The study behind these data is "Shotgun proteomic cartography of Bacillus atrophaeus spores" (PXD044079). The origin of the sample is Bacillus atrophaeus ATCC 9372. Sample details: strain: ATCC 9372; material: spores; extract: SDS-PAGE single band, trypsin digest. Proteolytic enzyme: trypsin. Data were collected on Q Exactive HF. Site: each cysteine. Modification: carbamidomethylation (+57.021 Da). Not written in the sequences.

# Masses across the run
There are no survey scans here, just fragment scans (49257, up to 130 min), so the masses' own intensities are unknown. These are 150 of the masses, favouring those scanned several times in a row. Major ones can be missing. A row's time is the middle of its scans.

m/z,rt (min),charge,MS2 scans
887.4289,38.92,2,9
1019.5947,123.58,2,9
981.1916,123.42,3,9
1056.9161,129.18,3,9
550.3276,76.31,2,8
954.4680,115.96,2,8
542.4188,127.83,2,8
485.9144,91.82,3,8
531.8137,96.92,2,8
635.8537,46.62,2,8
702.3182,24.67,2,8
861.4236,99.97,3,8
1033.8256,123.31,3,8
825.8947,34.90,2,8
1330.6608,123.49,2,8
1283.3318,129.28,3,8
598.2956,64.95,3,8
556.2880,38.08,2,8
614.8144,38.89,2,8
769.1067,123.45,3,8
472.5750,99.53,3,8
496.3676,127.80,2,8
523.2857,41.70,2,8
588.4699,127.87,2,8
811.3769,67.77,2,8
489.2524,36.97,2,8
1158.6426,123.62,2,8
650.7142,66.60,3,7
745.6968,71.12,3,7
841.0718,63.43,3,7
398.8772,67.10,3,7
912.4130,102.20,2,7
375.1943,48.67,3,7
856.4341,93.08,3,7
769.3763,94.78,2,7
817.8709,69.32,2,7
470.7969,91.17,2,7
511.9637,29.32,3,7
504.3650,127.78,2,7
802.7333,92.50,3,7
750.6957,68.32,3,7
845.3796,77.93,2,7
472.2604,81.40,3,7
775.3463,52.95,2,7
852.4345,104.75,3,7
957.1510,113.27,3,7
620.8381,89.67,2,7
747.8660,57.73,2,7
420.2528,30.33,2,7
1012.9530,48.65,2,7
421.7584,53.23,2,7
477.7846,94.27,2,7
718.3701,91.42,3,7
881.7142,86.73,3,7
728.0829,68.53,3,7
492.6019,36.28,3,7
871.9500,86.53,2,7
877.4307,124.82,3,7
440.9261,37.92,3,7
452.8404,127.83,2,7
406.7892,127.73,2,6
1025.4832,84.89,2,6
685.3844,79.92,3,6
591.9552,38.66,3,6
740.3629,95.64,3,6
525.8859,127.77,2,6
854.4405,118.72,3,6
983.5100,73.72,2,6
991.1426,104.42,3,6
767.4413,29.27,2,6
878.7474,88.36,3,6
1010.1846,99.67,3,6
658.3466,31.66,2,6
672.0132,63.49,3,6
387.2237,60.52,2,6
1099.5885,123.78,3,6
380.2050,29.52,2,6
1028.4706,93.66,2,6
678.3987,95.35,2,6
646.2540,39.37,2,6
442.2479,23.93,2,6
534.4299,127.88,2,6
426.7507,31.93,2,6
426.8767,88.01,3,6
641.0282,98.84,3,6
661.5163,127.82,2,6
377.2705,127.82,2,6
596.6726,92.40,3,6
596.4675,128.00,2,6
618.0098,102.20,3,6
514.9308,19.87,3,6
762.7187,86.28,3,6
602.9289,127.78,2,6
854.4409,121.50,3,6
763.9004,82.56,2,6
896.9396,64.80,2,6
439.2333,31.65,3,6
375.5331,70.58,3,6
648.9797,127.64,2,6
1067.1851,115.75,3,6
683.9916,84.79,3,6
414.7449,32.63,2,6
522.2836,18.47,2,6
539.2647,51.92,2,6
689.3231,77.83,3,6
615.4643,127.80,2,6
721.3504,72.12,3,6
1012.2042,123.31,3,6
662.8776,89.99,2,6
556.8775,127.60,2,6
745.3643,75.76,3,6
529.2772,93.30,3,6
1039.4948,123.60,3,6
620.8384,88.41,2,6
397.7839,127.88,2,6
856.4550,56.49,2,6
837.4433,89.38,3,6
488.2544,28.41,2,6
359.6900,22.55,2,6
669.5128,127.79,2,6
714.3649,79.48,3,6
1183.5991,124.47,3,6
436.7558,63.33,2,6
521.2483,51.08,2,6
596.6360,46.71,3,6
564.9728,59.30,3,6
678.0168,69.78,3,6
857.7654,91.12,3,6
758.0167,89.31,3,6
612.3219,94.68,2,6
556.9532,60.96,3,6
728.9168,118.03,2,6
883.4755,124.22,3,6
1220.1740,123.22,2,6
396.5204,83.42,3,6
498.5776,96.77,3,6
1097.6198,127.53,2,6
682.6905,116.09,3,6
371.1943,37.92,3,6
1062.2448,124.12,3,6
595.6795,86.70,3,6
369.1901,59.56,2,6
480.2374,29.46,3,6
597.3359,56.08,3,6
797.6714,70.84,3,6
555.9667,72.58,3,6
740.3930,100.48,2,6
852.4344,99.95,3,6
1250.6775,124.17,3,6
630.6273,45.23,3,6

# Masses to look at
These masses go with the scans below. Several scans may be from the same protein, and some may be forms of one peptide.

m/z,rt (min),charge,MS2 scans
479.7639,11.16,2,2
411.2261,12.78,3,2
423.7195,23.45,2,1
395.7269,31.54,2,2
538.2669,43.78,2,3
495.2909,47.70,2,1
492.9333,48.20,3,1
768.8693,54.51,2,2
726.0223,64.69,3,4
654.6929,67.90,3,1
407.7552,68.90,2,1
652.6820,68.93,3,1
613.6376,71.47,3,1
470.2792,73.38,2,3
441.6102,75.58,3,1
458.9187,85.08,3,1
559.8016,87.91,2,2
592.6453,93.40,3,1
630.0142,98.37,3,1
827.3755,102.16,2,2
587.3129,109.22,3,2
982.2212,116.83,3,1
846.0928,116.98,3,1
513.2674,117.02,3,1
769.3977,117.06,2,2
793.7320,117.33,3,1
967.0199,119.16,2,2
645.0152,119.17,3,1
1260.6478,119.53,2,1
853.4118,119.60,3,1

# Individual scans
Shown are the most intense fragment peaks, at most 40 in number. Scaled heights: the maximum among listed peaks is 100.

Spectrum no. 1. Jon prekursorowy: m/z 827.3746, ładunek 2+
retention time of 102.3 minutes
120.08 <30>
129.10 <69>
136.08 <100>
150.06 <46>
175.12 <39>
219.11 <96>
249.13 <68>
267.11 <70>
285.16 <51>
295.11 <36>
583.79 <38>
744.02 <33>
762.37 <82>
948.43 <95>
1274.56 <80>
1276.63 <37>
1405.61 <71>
Candidates:
#1 YMTGQTLHIDGGMVM (prob. 0.90)
Fragment ions: immonium Y 136.08, b12 1274.56, b13 1405.61, a2 267.11, y2 249.13, y1 150.06, b2 295.11

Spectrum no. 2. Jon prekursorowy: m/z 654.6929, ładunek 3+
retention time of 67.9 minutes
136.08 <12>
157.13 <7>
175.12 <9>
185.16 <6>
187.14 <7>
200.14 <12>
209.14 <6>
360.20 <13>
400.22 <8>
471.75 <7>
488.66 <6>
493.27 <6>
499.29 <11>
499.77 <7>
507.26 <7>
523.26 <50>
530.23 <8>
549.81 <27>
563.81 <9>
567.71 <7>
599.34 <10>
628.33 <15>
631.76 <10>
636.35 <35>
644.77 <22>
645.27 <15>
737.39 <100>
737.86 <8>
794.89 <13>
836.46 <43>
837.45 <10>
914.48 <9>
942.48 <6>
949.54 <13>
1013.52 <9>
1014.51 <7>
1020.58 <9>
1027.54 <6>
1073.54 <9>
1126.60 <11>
Candidates:
#1 VGDKVEKGEALVTLYANR (prob. 0.99)
Fragment ions: y6 737.39, y4 523.26, y7 836.46, y5 636.35, b6 628.33, y3 360.20, y8 949.54, immonium Y 136.08, b11 1126.60, b5 499.29, b16++ 837.45, b11++ 563.81, b10 1013.52, y1 175.12, y9 1020.58, b4 400.22, b10++ 507.26, b9++ 471.75, b9 942.48

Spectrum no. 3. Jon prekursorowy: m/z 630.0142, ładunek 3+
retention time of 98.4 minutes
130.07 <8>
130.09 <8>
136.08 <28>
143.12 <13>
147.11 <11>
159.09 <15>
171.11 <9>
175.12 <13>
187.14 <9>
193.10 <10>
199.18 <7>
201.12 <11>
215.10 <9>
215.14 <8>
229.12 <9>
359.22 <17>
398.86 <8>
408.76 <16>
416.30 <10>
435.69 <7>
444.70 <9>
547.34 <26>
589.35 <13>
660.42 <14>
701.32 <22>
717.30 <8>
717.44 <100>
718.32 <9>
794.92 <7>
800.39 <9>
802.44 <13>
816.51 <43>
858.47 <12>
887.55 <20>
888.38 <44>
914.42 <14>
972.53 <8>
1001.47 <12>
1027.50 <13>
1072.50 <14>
Candidates:
#1 ATKEDDIDLAVGIMLRK (prob. 0.99)
Fragment ions: y6 717.44, b8 888.38, y7 816.51, y4 547.34, y8 887.55, y6++ 359.22, y7++ 408.76, y5 660.42, b10 1072.50, int. AV-CO 143.12, b9 1001.47, y15++ 858.47, y1 147.11, int. DI-CO 201.12, y3 416.30, b8++ 444.70, int. AV 171.11, int. DI 229.12, y1-NH3 130.09, b8-H2O++ 435.69

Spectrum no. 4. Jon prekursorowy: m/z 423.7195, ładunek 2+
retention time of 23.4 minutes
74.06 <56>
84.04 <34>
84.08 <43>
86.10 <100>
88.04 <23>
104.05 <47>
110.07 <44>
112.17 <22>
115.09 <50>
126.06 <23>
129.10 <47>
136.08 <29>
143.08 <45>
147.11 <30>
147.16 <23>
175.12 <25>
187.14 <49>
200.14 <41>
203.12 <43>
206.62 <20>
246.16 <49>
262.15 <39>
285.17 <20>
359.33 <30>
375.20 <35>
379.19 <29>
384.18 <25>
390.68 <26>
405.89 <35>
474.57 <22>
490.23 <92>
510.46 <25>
Candidates:
#1 AATLDEAR (prob. 0.99)
Fragment ions: immonium L/I 86.10, y4 490.23, immonium T 74.06, a2 115.09, y2 246.16, b2 143.08, y3 375.20, immonium E-H2O 84.04, y7-H2O++ 379.19, y1 175.12, immonium D 88.04

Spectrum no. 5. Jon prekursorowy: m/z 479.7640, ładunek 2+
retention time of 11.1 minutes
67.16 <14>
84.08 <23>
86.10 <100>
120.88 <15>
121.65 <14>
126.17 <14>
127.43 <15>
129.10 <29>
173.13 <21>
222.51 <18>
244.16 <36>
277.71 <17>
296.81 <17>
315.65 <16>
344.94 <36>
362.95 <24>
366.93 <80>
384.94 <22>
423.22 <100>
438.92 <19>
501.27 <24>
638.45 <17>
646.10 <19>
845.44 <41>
Candidates:
#1 ISEKGEAPK (prob. 0.90)
Fragment ions: immonium L/I 86.10, y8++ 423.22, y8 845.44, y2 244.16, y1-H2O 129.10, y5 501.27, immonium K-NH3 84.08, a2 173.13

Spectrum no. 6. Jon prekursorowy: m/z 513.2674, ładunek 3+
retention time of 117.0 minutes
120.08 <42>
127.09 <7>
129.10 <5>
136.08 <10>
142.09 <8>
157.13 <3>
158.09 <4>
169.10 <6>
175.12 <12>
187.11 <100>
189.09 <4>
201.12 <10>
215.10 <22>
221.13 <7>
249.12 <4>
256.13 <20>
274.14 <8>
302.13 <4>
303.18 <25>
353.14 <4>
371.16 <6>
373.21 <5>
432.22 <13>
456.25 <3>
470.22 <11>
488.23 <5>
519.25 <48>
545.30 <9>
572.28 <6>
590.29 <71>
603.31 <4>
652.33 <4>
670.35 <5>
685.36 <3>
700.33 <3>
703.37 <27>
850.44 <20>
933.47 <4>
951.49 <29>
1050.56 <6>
Candidates:
#1 DVSSVVTFLASEGAR (prob. 0.99)
Fragment ions: a2 187.11, y6 590.29, y5 519.25, immonium F 120.08, y9 951.49, y7 703.37, y3 303.18, b2 215.10, y8 850.44, y4 432.22, y1 175.12, b5-H2O 470.22, int. VT 201.12, a3 274.14, int. TF-CO 221.13, y10 1050.56, y6-H2O 572.28, b4-H2O 371.16, b5 488.23, int. VSSV 373.21, y1-NH3 158.09, int. TF 249.12, b3 302.13, y9-H2O 933.47, y7-H2O 685.36

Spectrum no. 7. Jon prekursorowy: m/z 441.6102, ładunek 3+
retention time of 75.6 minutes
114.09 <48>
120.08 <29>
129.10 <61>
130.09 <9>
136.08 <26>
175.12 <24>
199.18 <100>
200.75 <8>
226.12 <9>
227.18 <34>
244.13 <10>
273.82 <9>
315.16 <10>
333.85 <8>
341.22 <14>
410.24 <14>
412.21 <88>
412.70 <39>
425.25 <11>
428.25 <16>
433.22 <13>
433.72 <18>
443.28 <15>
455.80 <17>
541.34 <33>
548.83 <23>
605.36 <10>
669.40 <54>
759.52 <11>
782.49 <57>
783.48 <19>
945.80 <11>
Candidates:
#1 LLADKLQVPAVR (prob. 0.99)
Fragment ions: a2 199.18, y6 669.40, b2 227.18, b5 541.34, y1 175.12, y10++ 548.83, y8++ 455.80, int. LADK 428.25, int. LQV 341.22, y4-NH3 425.25, int. DK 244.13

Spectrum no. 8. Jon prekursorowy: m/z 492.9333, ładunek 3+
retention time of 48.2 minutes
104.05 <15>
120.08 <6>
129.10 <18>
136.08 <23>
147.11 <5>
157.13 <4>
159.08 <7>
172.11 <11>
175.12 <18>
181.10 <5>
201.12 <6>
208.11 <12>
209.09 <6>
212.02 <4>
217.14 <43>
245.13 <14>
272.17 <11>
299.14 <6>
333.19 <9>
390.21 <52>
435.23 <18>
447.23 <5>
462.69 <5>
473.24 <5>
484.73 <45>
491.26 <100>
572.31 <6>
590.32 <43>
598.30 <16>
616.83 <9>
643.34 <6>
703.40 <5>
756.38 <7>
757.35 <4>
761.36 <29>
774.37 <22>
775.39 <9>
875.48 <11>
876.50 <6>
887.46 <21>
Candidates:
#1 MLNDKTAIVTGASR (prob. 0.99)
Fragment ions: y5 491.26, y4 390.21, a2 217.14, y6 590.32, b7 774.37, b8 887.46, b8-H2O++ 435.23, y1 175.12, immonium M 104.05, b2 245.13, y9 875.48, y12++ 616.83, y3 333.19, int. TG 159.08, b7-H2O 756.38, int. VT 201.12, y6-H2O 572.31, b13-NH3++ 643.34, y5-H2O 473.24, y7 703.40, b7-NH3 757.35

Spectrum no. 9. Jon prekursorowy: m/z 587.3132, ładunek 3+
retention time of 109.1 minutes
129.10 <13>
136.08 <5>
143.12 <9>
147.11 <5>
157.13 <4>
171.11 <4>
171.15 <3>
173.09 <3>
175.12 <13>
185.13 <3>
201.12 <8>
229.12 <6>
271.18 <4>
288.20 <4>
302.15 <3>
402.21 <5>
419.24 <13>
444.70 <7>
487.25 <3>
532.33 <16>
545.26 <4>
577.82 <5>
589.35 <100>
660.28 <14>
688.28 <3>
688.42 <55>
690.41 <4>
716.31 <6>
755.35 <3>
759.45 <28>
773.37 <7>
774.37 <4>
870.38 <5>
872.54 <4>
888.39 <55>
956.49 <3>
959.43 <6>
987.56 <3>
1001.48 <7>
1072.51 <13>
Against scan 3, the neutral mass is about 128.10 Da lighter. Shared peaks include scan 3's b8, b8++, b9 and b10. Shifted by that mass: scan 3's y4 to 419.24 (y3 here), y5 to 532.33 (y4 here), y6 to 589.35 (y5 here), y7 to 688.42 (y6 here), y8 to 759.45 (y7 here).
Candidates:
#1 ATKEDDIDLAVGIMLR (prob. 0.99)
Fragment ions: y5 589.35, y6 688.42, b8 888.39, y7 759.45, y4 532.33, b6 660.28, y1 175.12, y3 419.24, b10 1072.51, int. AV-CO 143.12, int. DI-CO 201.12, b8++ 444.70, b9 1001.48, int. DI 229.12, y3-NH3 402.21, b8-H2O 870.38, b5 545.26, y8 872.54, y2 288.20, int. LA-CO 157.13, int. AV 171.11, y2-NH3 271.18, int. GIM 302.15, y13+++ 487.25, y9 987.56, b7-H2O 755.35, b2 173.09, int. LA 185.13

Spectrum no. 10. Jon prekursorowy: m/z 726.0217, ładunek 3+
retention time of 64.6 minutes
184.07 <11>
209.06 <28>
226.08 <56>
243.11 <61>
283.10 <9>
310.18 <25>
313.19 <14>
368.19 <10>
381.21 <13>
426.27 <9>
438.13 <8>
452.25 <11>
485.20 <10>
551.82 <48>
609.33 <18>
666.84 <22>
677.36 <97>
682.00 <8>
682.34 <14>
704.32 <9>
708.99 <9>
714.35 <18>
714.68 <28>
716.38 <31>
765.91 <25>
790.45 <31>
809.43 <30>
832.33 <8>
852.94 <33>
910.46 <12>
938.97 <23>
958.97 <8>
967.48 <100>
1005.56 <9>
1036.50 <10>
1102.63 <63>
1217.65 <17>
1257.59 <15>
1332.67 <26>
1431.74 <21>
Candidates:
#1 NQGGDSSVVDDPSKLPQAAYK (prob. 0.99)
Fragment ions: y19++ 967.48, y6 677.36, y10 1102.63, b2 243.11, b2-NH3 226.08, y10++ 551.82, y16++ 852.94, y13++ 716.38, y7 790.45, y15++ 809.43, y12 1332.67, y14++ 765.91, y2 310.18, y18++ 938.97, y12++ 666.84, y13 1431.74, y11++ 609.33, y11 1217.65, int. PSK 313.19, y3 381.21, y17++ 910.46, y4 452.25, int. PQAA 368.19, int. PSKL 426.27, b3-NH3 283.10, y9 1005.56, y19-NH3++ 958.97

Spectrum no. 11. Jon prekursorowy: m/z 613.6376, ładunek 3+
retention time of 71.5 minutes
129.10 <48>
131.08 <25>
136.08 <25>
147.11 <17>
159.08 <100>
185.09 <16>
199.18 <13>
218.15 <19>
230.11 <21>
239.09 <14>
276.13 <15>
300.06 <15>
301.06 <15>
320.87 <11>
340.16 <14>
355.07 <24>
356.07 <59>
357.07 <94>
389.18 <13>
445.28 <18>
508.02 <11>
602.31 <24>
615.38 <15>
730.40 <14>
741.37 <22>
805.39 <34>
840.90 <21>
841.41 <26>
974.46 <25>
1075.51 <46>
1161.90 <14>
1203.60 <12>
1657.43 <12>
Candidates:
#1 TGAGAFMKTDEDAVNLAK (prob. 0.99)
Fragment ions: b2 159.08, y1-H2O 129.10, y10 1075.51, y15++ 805.39, y16++ iso1 841.41, y9 974.46, a2 131.08, y11++ 602.31, y13++ 741.37, b3 230.11, y16++ 840.90, y2 218.15, y4 445.28, y1 147.11, int. GAF 276.13, y6 615.38, y7 730.40, b5-H2O 340.16, y11 1203.60

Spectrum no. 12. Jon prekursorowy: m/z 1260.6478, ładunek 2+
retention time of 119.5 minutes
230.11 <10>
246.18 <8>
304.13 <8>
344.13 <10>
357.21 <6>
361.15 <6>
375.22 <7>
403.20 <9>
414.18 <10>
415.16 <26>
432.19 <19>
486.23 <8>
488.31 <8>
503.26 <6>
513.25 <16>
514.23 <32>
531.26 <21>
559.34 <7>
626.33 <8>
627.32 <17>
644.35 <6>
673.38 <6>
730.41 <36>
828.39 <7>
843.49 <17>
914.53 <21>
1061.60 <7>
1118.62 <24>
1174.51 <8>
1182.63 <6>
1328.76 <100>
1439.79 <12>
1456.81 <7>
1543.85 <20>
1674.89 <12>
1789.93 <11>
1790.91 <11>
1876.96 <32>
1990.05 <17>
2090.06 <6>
Candidates:
#1 QTMAVISDMSQPLGFAIGNALEVK (prob. 0.99)
Fragment ions: y13 1328.76, y7 730.41, b5-NH3 514.23, y18 1876.96, b4-NH3 415.16, y11 1118.62, b5 531.26, y9 914.53, y15 1543.85, b4 432.19, y8 843.49, b6-NH3 627.32, y19 1990.05, b5-H2O 513.25, y16 1674.89, y14-NH3 1439.79, b17 1790.91, y17 1789.93, b3-NH3 344.13, b4-H2O 414.18, b2 230.11, int. TMAV 403.20, b6-H2O 626.33, y2 246.18, y4 488.31, b11-H2O 1174.51, int. TMA 304.13, y10 1061.60, y3 375.22, y5 559.34, y14 1456.81, b8-H2O 828.39, b6 644.35, b3 361.15, y3-H2O 357.21, a5 503.26, y6 673.38

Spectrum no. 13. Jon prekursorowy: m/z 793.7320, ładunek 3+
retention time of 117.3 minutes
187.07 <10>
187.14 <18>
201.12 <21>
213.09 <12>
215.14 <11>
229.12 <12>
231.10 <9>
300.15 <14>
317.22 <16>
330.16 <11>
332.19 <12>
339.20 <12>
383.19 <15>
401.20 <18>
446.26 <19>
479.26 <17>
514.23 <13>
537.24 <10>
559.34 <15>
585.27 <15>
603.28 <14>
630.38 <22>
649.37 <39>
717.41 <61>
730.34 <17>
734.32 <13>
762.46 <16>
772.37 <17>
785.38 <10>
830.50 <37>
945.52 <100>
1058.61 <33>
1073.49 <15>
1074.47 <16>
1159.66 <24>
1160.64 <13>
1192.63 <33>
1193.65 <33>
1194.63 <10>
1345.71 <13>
Candidates:
#1 ADLTMAMVNSGETIDLSAIEGIK (prob. 0.99)
Fragment ions: y9 945.52, y7 717.41, y8 830.50, y10 1058.61, y11 1159.66, y6 630.38, int. LS 201.12, y4 446.26, b4 401.20, int. LT-CO 187.14, y3 317.22, b11-NH3 1074.47, b11-H2O 1073.49, b4-H2O 383.19, y5 559.34, b6-H2O 585.27, b3 300.15, b6 603.28, b7 734.32, y13 1345.71, b5-H2O 514.23, int. DL 229.12, int. ET-H2O 213.09, int. LT 215.14, int. DLT 330.16, b2 187.07, int. ET 231.10

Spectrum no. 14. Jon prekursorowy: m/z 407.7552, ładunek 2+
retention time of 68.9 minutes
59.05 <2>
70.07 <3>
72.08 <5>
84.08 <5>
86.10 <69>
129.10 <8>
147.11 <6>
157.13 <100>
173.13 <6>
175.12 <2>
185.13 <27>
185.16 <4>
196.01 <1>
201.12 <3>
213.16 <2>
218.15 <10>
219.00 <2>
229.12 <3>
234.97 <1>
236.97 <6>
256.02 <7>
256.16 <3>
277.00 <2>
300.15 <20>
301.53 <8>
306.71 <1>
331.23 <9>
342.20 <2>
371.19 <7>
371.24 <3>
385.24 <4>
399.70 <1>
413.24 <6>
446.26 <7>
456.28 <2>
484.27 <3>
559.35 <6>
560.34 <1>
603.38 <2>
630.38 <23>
Candidates:
#1 AIALDLAK (prob. 0.99)
Fragment ions: a2 157.13, immonium L/I 86.10, b2 185.13, y6 630.38, int. ALD 300.15, y2 218.15, y3 331.23, y1-H2O 129.10, y4 446.26, int. IALD 413.24, y1 147.11, y5 559.35, immonium K-NH3 84.08, int. LD 229.12, b5 484.27, b3 256.16, y2-NH3 201.12, int. LDL 342.20, a5 456.28

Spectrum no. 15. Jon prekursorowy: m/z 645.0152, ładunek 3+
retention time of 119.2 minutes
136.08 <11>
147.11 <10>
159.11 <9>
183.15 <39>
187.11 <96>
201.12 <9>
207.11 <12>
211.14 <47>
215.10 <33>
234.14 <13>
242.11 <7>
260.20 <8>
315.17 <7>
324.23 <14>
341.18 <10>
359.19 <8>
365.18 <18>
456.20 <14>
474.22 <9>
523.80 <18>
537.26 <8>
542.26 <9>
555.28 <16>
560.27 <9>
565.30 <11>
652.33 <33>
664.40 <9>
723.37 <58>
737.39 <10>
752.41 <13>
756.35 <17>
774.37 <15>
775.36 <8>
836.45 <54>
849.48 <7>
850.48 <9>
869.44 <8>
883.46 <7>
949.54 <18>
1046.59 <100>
Candidates:
#1 DVTGTVNSIPLIASSIMSK (prob. 0.99)
Fragment ions: y10 1046.59, a2 187.11, y7 723.37, y8 836.45, int. IP 211.14, int. IP-CO 183.15, b2 215.10, y6 652.33, y10++ 523.80, y9 949.54, y3 365.18, b8-H2O 756.35, b6-H2O 555.28, b8 774.37, b5-H2O 456.20, int. IPL 324.23, y2 234.14, y5 565.30, y1 147.11, b5 474.22, int. VT 201.12, int. VTGT 359.19, b9-H2O 869.44, int. TVN 315.17

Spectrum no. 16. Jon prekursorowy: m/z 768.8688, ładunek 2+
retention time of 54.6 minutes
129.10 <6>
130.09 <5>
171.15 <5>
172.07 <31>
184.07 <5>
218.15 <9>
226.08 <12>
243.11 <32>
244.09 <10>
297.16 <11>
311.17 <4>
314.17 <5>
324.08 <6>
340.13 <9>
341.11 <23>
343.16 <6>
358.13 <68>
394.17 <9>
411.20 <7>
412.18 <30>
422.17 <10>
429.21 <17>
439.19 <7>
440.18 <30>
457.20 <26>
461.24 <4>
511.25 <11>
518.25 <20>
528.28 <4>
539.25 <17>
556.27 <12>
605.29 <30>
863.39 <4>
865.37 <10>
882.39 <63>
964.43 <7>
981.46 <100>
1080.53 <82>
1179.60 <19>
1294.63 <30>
Candidates:
#1 NGADVVVNYSGNEAK (prob. 0.99)
Fragment ions: y9 981.46, y10 1080.53, b4 358.13, y8 882.39, b3 243.11, b2 172.07, y6 605.29, y12 1294.63, b5-NH3 440.18, b5 457.20, b4-NH3 341.11, y5 518.25, y11 1179.60, a5 429.21, b6-NH3 539.25, b3-NH3 226.08, b6 556.27, y8-NH3 865.37, int. NYSG 422.17, y2 218.15, b4-H2O 340.13, b5-H2O 439.19, y9-NH3 964.43, y1-H2O 129.10, int. GADV 343.16, int. DVV 314.17, y1-NH3 130.09, y4 461.24, a6 528.28

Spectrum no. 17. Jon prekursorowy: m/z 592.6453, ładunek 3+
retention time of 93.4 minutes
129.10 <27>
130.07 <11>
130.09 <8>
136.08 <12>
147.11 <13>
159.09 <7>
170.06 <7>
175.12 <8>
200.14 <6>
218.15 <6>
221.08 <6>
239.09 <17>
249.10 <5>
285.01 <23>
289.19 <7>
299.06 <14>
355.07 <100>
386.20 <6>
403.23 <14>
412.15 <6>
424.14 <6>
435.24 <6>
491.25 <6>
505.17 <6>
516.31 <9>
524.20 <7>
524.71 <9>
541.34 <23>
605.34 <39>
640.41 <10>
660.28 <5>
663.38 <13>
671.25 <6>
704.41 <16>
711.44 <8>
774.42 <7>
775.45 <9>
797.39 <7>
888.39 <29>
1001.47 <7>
Against scan 9, this peptide measures about 16.00 Da heavier. The peaks in common include scan 9's b6, b8, b9 and y1. Moved by the same mass: scan 9's y3 to 435.24, y5 to 605.34, y6 to 704.41, y7 to 775.45.
Candidates:
#1 ATKEDDIDLAVGIM(+15.99)LR (prob. 0.90)
Fragment ions: y5 605.34, b8 888.39, y5-CH4SO 541.34, y6 704.41, y6-CH4SO 640.41, y7 775.45, y1 175.12, b9 1001.47, y3 435.24, b6 660.28

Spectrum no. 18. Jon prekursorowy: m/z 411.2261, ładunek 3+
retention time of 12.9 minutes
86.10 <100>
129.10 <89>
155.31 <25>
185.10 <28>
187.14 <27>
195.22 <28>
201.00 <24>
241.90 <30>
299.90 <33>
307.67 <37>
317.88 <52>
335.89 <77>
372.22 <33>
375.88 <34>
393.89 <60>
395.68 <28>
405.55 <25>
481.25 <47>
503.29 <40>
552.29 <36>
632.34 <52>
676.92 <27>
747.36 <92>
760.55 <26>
Candidates:
#1 KAATLDEAREK (prob. 0.99)
Fragment ions: immonium L/I 86.10, y6 747.36, y1-H2O 129.10, y5 632.34, y8++ 481.25, y4 503.29, y5-H2O++ 307.67, y10++ 552.29, b4 372.22, precursor-NH3+++ 405.55

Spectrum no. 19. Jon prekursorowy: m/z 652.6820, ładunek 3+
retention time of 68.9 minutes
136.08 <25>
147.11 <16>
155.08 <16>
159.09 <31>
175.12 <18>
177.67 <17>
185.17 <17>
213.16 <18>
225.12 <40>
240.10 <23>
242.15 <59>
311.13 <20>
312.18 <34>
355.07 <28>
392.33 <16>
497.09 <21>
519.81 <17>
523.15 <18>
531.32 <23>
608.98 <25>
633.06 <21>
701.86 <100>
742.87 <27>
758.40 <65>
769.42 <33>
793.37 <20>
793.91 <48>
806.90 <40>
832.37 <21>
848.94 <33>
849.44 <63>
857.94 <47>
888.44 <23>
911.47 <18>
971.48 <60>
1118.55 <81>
Candidates:
#1 LQQAIGNIFSDKEIHSR (prob. 0.99)
Fragment ions: y12++ 701.86, y9 1118.55, y13++ 758.40, y15-NH3++ 849.44, y8 971.48, b2 242.15, y14++ 793.91, y15++ 857.94, b2-NH3 225.12, y6 769.42, y15-H2O++ 848.94, y1 175.12

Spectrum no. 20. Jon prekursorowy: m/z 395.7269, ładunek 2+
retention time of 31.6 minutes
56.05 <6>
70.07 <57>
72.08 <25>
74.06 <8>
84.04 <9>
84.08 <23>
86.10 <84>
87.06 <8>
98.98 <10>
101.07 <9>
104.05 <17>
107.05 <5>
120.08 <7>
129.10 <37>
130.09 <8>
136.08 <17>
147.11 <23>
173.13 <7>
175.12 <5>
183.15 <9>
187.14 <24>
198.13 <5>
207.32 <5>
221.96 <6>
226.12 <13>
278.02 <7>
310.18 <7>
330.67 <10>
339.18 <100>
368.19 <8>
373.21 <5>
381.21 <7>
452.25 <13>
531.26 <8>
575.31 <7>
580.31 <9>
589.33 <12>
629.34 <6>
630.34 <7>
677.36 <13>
Against scan 10, the neutral mass is about 1385.60 Da lighter. Recurring here: scan 10's y2, y3, y4 and y6.
Candidates:
#1 LPQAAYK (prob. 0.99)
Fragment ions: y6++ 339.18, immonium L/I 86.10, immonium P 70.07, y1-H2O 129.10, y1 147.11, immonium K-NH3 84.08, immonium Y 136.08, int. PQ 226.12, y4 452.25, y6 677.36, y6-NH3++ 330.67, immonium Q-NH3 84.04, immonium Q 101.07, y5 580.31, a2 183.15, int. PQAA 368.19, y1-NH3 130.09, y3 381.21, y2 310.18

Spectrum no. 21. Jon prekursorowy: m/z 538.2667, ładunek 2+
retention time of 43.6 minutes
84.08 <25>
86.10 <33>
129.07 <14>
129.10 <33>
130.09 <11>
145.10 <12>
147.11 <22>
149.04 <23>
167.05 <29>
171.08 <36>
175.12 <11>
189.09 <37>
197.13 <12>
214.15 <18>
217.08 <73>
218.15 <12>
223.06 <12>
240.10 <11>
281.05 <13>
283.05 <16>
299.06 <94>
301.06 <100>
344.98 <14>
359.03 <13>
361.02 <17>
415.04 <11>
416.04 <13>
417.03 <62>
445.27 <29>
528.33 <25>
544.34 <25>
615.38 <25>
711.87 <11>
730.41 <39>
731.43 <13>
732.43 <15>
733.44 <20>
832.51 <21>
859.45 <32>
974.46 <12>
Compared with scan 11, the neutral mass is about 763.37 Da lighter. The peaks in common include that scan's y1, y2, y4, y6 and y7.
Candidates:
#1 TDEDAVNLAK (prob. 0.99)
Fragment ions: b2 217.08, y7 730.41, a2 189.09, immonium L/I 86.10, y1-H2O 129.10, y8 859.45, y4 445.27, immonium K-NH3 84.08, y6 615.38, y5 544.34, y1 147.11, y2 218.15, y1-NH3 130.09

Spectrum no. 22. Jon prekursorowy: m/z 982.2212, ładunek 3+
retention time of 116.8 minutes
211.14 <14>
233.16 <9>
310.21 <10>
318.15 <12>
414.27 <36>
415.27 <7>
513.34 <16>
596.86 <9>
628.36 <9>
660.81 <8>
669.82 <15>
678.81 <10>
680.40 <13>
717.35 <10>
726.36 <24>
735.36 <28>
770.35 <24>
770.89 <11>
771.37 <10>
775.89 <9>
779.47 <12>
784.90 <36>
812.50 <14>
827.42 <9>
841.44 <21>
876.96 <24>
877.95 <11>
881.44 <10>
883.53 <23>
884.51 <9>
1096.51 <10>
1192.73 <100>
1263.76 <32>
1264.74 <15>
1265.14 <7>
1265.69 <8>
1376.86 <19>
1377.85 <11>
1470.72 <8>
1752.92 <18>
Candidates:
#1 VDKHSTGGVGDTTTLVLAPLVAALDVPVAK (prob. 0.90)
Fragment ions: y12 1192.73, b16++ 784.90, y4 414.27, y13 1263.76, b15++ 735.36, b15-H2O++ 726.36, b18++ 876.96, y9 883.53, b17++ 841.44, y14 1376.86, b18 1752.92, y5 513.34, b14-H2O++ 669.82, y8 812.50, int. PL 211.14, int. PLV 310.21, b14++ 678.81, b9 881.44, y6 628.36, y12++ 596.86, b16-H2O++ 775.89

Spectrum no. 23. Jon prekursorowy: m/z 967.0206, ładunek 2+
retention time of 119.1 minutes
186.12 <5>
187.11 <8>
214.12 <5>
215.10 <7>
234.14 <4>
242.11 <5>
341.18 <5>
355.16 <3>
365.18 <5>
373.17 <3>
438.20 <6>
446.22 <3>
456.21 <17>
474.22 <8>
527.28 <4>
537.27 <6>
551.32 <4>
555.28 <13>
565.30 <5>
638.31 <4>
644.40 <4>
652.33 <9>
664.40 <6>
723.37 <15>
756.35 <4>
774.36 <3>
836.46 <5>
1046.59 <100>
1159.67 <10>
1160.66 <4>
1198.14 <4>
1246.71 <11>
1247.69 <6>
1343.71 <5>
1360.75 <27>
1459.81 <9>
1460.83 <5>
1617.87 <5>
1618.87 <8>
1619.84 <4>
Same neutral mass as scan 15, at another charge and at about the same time. Shared peaks include scan 15's b8, y2, y3, y5, y6, y7, y8 and y10.
Candidates:
#1 DVTGTVNSIPLIASSIMSK (prob. 0.99)
Fragment ions: y10 1046.59, y13 1360.75, b5-H2O 456.21, y7 723.37, b6-H2O 555.28, y12 1246.71, y11 1159.67, y6 652.33, y14 1459.81, a2 187.11, b5 474.22, y16 iso1 1618.87, b2 215.10, y3 365.18, int. VN 214.12, y8 836.46, y16 1617.87, y13-NH3 1343.71, int. VN-CO 186.12, y5 565.30, y2 234.14, b8-H2O 756.35, b8 774.36, b4 373.17, b4-H2O 355.16, a5 446.22

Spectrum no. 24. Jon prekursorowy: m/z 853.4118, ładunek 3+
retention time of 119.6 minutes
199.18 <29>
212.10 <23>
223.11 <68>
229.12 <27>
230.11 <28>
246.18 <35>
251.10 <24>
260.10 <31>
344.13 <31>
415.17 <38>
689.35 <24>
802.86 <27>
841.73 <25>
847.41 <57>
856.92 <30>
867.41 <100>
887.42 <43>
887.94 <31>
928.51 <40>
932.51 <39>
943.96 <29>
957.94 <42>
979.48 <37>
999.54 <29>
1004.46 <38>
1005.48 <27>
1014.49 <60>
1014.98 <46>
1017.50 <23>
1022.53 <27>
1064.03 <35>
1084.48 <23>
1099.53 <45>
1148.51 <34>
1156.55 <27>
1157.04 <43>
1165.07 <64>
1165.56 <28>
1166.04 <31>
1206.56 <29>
Candidates:
#1 QTMAVISDMSQPLGFAIGNALEVK and a calcium ion in place of two protons (+37.947 Da), position not fixed by the fragments (prob. 0.40)
Fragment ions: y22++ 1165.07, y19++ 1014.49, precursor-H2O+++ 847.41, y10 1099.53, y18++ 957.94, b4-NH3 415.17, y2 246.18, y20++ 1064.03, b3-NH3 344.13, y16++ 856.92, y23-H2O++ 1206.56, b2 230.11, y11 1156.55, y19-H2O++ 1005.48, b2-H2O 212.10

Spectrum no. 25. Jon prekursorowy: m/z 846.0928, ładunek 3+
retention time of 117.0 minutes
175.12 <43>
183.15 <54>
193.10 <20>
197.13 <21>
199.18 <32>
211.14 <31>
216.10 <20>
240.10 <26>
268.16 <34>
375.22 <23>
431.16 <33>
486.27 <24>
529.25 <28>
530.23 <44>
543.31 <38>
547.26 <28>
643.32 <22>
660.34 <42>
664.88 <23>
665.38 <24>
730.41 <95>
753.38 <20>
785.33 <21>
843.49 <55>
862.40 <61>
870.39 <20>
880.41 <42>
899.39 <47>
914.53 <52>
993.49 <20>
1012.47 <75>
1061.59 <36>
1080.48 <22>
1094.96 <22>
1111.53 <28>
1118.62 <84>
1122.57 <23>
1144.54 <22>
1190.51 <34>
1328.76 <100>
Against scan 12, this peptide measures about 15.98 Da heavier. Shared peaks include scan 12's y3, y7, y8, y9, y10, y11 and y13. Moved by the same mass: that scan's b6 to 660.34.
Candidates:
#1 QTM(+15.99)AVISDMSQPLGFAIGNALEVK (prob. 0.90)
Fragment ions: y13 1328.76, y7 730.41, y11 1118.62, b8 862.40, y8 843.49, int. PL-CO 183.15, y9 914.53, b5-NH3 530.23, b6 660.34, y10 1061.59, int. PLG 268.16, b11-H2O 1190.51, b4-NH3 431.16, int. PL 211.14, b5 547.26, b5-H2O 529.25, int. PLGFA 486.27, y13++ iso1 665.38, y3 375.22, y13++ 664.88, b6-NH3 643.32, b10 1080.48, int. SQ 216.10

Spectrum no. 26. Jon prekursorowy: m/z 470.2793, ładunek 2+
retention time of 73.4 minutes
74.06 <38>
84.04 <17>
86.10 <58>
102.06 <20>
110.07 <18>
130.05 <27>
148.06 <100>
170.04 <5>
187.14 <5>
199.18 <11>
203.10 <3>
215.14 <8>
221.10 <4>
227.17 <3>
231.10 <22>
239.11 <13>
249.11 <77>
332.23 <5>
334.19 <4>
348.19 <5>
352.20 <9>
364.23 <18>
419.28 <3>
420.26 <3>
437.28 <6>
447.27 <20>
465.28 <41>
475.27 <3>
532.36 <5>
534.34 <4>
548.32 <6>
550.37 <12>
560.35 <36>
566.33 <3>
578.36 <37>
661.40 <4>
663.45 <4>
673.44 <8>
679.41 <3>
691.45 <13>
Candidates:
#1 LIHTLITE (prob. 0.99)
Fragment ions: y1 148.06, y2 249.11, immonium L/I 86.10, b4 465.28, immonium T 74.06, b5 578.36, b5-H2O 560.35, y1-H2O 130.05, y2-H2O 231.10, b4-H2O 447.27, immonium E 102.06, immonium H 110.07, b3 364.23, immonium E-H2O 84.04, int. HT 239.11, b6 691.45, a5 550.37, a2 199.18, int. IHT 352.20, b6-H2O 673.44, int. TL 215.14, a4 437.28, int. TL-CO 187.14, y6-H2O++ 348.19, a6 663.45, int. IHT-H2O 334.19, int. HT-H2O 221.10, b2 227.17

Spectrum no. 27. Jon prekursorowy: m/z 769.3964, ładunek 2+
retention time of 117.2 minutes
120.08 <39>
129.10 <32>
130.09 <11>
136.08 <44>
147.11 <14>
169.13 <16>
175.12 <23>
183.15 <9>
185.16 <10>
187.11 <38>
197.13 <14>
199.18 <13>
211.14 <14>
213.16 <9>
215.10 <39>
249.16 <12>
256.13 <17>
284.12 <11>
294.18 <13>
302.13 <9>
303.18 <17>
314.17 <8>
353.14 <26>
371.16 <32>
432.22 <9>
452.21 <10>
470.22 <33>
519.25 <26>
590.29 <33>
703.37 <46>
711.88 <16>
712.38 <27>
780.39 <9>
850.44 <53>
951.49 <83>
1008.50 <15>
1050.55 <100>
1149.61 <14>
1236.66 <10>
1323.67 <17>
The same neutral mass as scan 6, at another charge and at about the same time. Recurring here: scan 6's y3, y4, y5, y6, y7, y8, y9 and y10.
Candidates:
#1 DVSSVVTFLASEGAR (prob. 0.99)
Fragment ions: y10 1050.55, y9 951.49, y8 850.44, y7 703.37, immonium F 120.08, b2 215.10, a2 187.11, y6 590.29, b5-H2O 470.22, b4-H2O 371.16, y14++ iso1 712.38, y5 519.25, y1 175.12, y13 1323.67, y3 303.18, y14++ 711.88, b3-H2O 284.12, y12 1236.66, b3 302.13, y4 432.22

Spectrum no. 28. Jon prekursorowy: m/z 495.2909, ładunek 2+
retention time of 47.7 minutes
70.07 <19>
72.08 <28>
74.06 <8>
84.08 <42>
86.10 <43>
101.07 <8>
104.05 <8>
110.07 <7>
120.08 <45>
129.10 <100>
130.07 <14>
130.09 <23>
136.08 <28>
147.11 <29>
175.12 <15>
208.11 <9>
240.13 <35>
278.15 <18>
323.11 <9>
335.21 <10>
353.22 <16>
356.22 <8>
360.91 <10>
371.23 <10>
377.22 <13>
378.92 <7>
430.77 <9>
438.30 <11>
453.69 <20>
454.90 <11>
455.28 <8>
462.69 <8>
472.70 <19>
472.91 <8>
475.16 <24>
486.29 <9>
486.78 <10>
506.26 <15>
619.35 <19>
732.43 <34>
Candidates:
#1 EKLIEVMK (prob. 0.99)
Fragment ions: y1-H2O 129.10, immonium L/I 86.10, immonium K-NH3 84.08, b2-H2O 240.13, y6 732.43, y1 147.11, immonium V 72.08, y1-NH3 130.09, y5 619.35, y2 278.15, b3-H2O 353.22, y4 506.26, y3 377.22, b3 371.23, y7++ 430.77, precursor-H2O++ 486.29, immonium M 104.05, int. LIEV 455.28, int. LIE 356.22

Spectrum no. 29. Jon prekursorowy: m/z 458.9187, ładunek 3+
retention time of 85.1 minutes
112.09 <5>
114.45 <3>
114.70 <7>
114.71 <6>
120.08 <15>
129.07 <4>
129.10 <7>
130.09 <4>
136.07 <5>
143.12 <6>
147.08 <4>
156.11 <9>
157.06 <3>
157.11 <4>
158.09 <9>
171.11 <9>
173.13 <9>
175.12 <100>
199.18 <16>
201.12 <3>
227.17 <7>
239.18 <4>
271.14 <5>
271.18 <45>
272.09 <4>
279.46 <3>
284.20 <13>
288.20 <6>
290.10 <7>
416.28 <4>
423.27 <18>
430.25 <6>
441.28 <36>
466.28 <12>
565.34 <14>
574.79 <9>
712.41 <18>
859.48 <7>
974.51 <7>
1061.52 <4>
Candidates:
#1 ILSSDFFVYKR (prob. 0.99)
Fragment ions: y1 175.12, y5 712.41, a2 199.18, immonium F 120.08, y4 565.34, y3 466.28, y1-NH3 158.09, y9++ 574.79, int. LS-CO 173.13, y7 974.51, int. SSD 290.10, y6 859.48, b2 227.17, y6++ 430.25, immonium Y 136.07, immonium R-NH3 112.09, y1-H2O 157.11, int. SSD-H2O 272.09, int. LS 201.12

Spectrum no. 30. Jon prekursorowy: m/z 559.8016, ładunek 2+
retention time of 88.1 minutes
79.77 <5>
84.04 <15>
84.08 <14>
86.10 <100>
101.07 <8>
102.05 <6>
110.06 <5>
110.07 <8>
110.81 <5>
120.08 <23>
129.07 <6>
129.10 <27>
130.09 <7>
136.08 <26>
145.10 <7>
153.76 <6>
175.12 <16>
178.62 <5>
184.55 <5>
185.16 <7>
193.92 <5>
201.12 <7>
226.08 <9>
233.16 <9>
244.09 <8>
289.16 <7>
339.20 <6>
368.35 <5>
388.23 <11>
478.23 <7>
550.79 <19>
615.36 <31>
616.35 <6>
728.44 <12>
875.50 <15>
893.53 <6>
Candidates:
#1 QDFINLVNR (prob. 0.99)
Fragment ions: immonium L/I 86.10, y5 615.36, immonium F 120.08, precursor-H2O++ 550.79, y1 175.12, immonium Q-NH3 84.04, y7 875.50, y6 728.44, y3 388.23, b2-H2O 226.08, b2 244.09, a1 101.07, y2 289.16

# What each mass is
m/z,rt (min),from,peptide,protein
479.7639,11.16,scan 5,ISEKGEAPK,Pyrimidine-nucleoside phosphorylase (A0ABM5M2R0)
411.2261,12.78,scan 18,KAATLDEAREK,Pyrimidine-nucleoside phosphorylase (A0ABM5M2R0)
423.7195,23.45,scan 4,AATLDEAR,Pyrimidine-nucleoside phosphorylase (A0ABM5M2R0)
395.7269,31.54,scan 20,LPQAAYK,Pyrimidine-nucleoside phosphorylase (A0ABM5M2R0)
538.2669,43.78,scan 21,TDEDAVNLAK,Pyrimidine-nucleoside phosphorylase (A0ABM5M2R0)
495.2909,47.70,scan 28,EKLIEVMK,Pyrimidine-nucleoside phosphorylase (A0ABM5M2R0)
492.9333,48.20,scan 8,MLNDKTAIVTGASR,3-oxoacyl-[acyl-carrier-protein] reductase (A0ABN3Z7Z1)
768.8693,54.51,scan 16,NGADVVVNYSGNEAK,3-oxoacyl-[acyl-carrier-protein] reductase (A0ABN3Z7Z1)
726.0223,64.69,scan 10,NQGGDSSVVDDPSKLPQAAYK,Pyrimidine-nucleoside phosphorylase (A0ABM5M2R0)
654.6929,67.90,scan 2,VGDKVEKGEALVTLYANR,Pyrimidine-nucleoside phosphorylase (A0ABM5M2R0)
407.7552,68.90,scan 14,AIALDLAK,3-oxoacyl-[acyl-carrier-protein] reductase (A0ABN3Z7Z1)
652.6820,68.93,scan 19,LQQAIGNIFSDKEIHSR,Glycosyltransferase (A0ABM5LVE2)
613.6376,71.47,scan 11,TGAGAFMKTDEDAVNLAK,Pyrimidine-nucleoside phosphorylase (A0ABM5M2R0)
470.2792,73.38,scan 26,LIHTLITE,Pyrimidine-nucleoside phosphorylase (A0ABM5M2R0)
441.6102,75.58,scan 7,LLADKLQVPAVR,Glycosyltransferase (A0ABM5LVE2)
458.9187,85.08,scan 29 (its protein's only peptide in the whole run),ILSSDFFVYKR,Heptaprenyl diphosphate synthase component I (A0ABM5LY72) (rests on one peptide)
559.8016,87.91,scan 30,QDFINLVNR,Pyrimidine-nucleoside phosphorylase (A0ABM5M2R0)
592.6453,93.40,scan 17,ATKEDDIDLAVGIM(+15.99)LR,Pyrimidine-nucleoside phosphorylase (A0ABM5M2R0)
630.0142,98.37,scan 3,ATKEDDIDLAVGIMLRK,Pyrimidine-nucleoside phosphorylase (A0ABM5M2R0)
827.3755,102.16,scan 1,YMTGQTLHIDGGMVM,3-oxoacyl-[acyl-carrier-protein] reductase (A0ABN3Z7Z1)
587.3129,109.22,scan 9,ATKEDDIDLAVGIMLR,Pyrimidine-nucleoside phosphorylase (A0ABM5M2R0)
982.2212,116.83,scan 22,VDKHSTGGVGDTTTLVLAPLVAALDVPVAK,Pyrimidine-nucleoside phosphorylase (A0ABM5M2R0)
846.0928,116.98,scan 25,QTM(+15.99)AVISDMSQPLGFAIGNALEVK,Pyrimidine-nucleoside phosphorylase (A0ABM5M2R0)
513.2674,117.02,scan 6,DVSSVVTFLASEGAR,3-oxoacyl-[acyl-carrier-protein] reductase (A0ABN3Z7Z1)
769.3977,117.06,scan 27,DVSSVVTFLASEGAR,3-oxoacyl-[acyl-carrier-protein] reductase (A0ABN3Z7Z1)
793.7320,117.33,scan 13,ADLTMAMVNSGETIDLSAIEGIK,Pyrimidine-nucleoside phosphorylase (A0ABM5M2R0)
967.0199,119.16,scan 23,DVTGTVNSIPLIASSIMSK,Pyrimidine-nucleoside phosphorylase (A0ABM5M2R0)
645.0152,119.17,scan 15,DVTGTVNSIPLIASSIMSK,Pyrimidine-nucleoside phosphorylase (A0ABM5M2R0)
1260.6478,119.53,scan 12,QTMAVISDMSQPLGFAIGNALEVK,Pyrimidine-nucleoside phosphorylase (A0ABM5M2R0)
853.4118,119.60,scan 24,"QTMAVISDMSQPLGFAIGNALEVK, carrying a calcium ion in place of two protons (+37.947 Da) at an undetermined site (only a guess)","Pyrimidine-nucleoside phosphorylase (A0ABM5M2R0), if the peptide is right"

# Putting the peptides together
- Scans 1, 6, 8, 14, 16 and 27: 5 peptides of 3-oxoacyl-[acyl-carrier-protein] reductase (BATR1942_05750, A0ABN3Z7Z1). These scans cover residues 1-14, 19-41 and 217-246 of its 246 residues.
- Scans 2, 3, 4, 5, 9, 10, 11, 12, 13, 15, 17, 18, 20, 21, 22, 23, 25, 26, 28 and 30: 17 peptides of Pyrimidine-nucleoside phosphorylase (BATR1942_17740, A0ABM5M2R0). These scans cover residues 56-108, 137-145, 169-187, 202-219, 231-254, 285-301, 315-335, 366-382, 384-401 and 417-433 of its 433 residues. Scan 24 may belong here too.
- Scans 7 and 19: 2 peptides of Glycosyltransferase (BATR1942_03760, A0ABM5LVE2). These scans cover residues 114-125 and 345-361 of its 393 residues.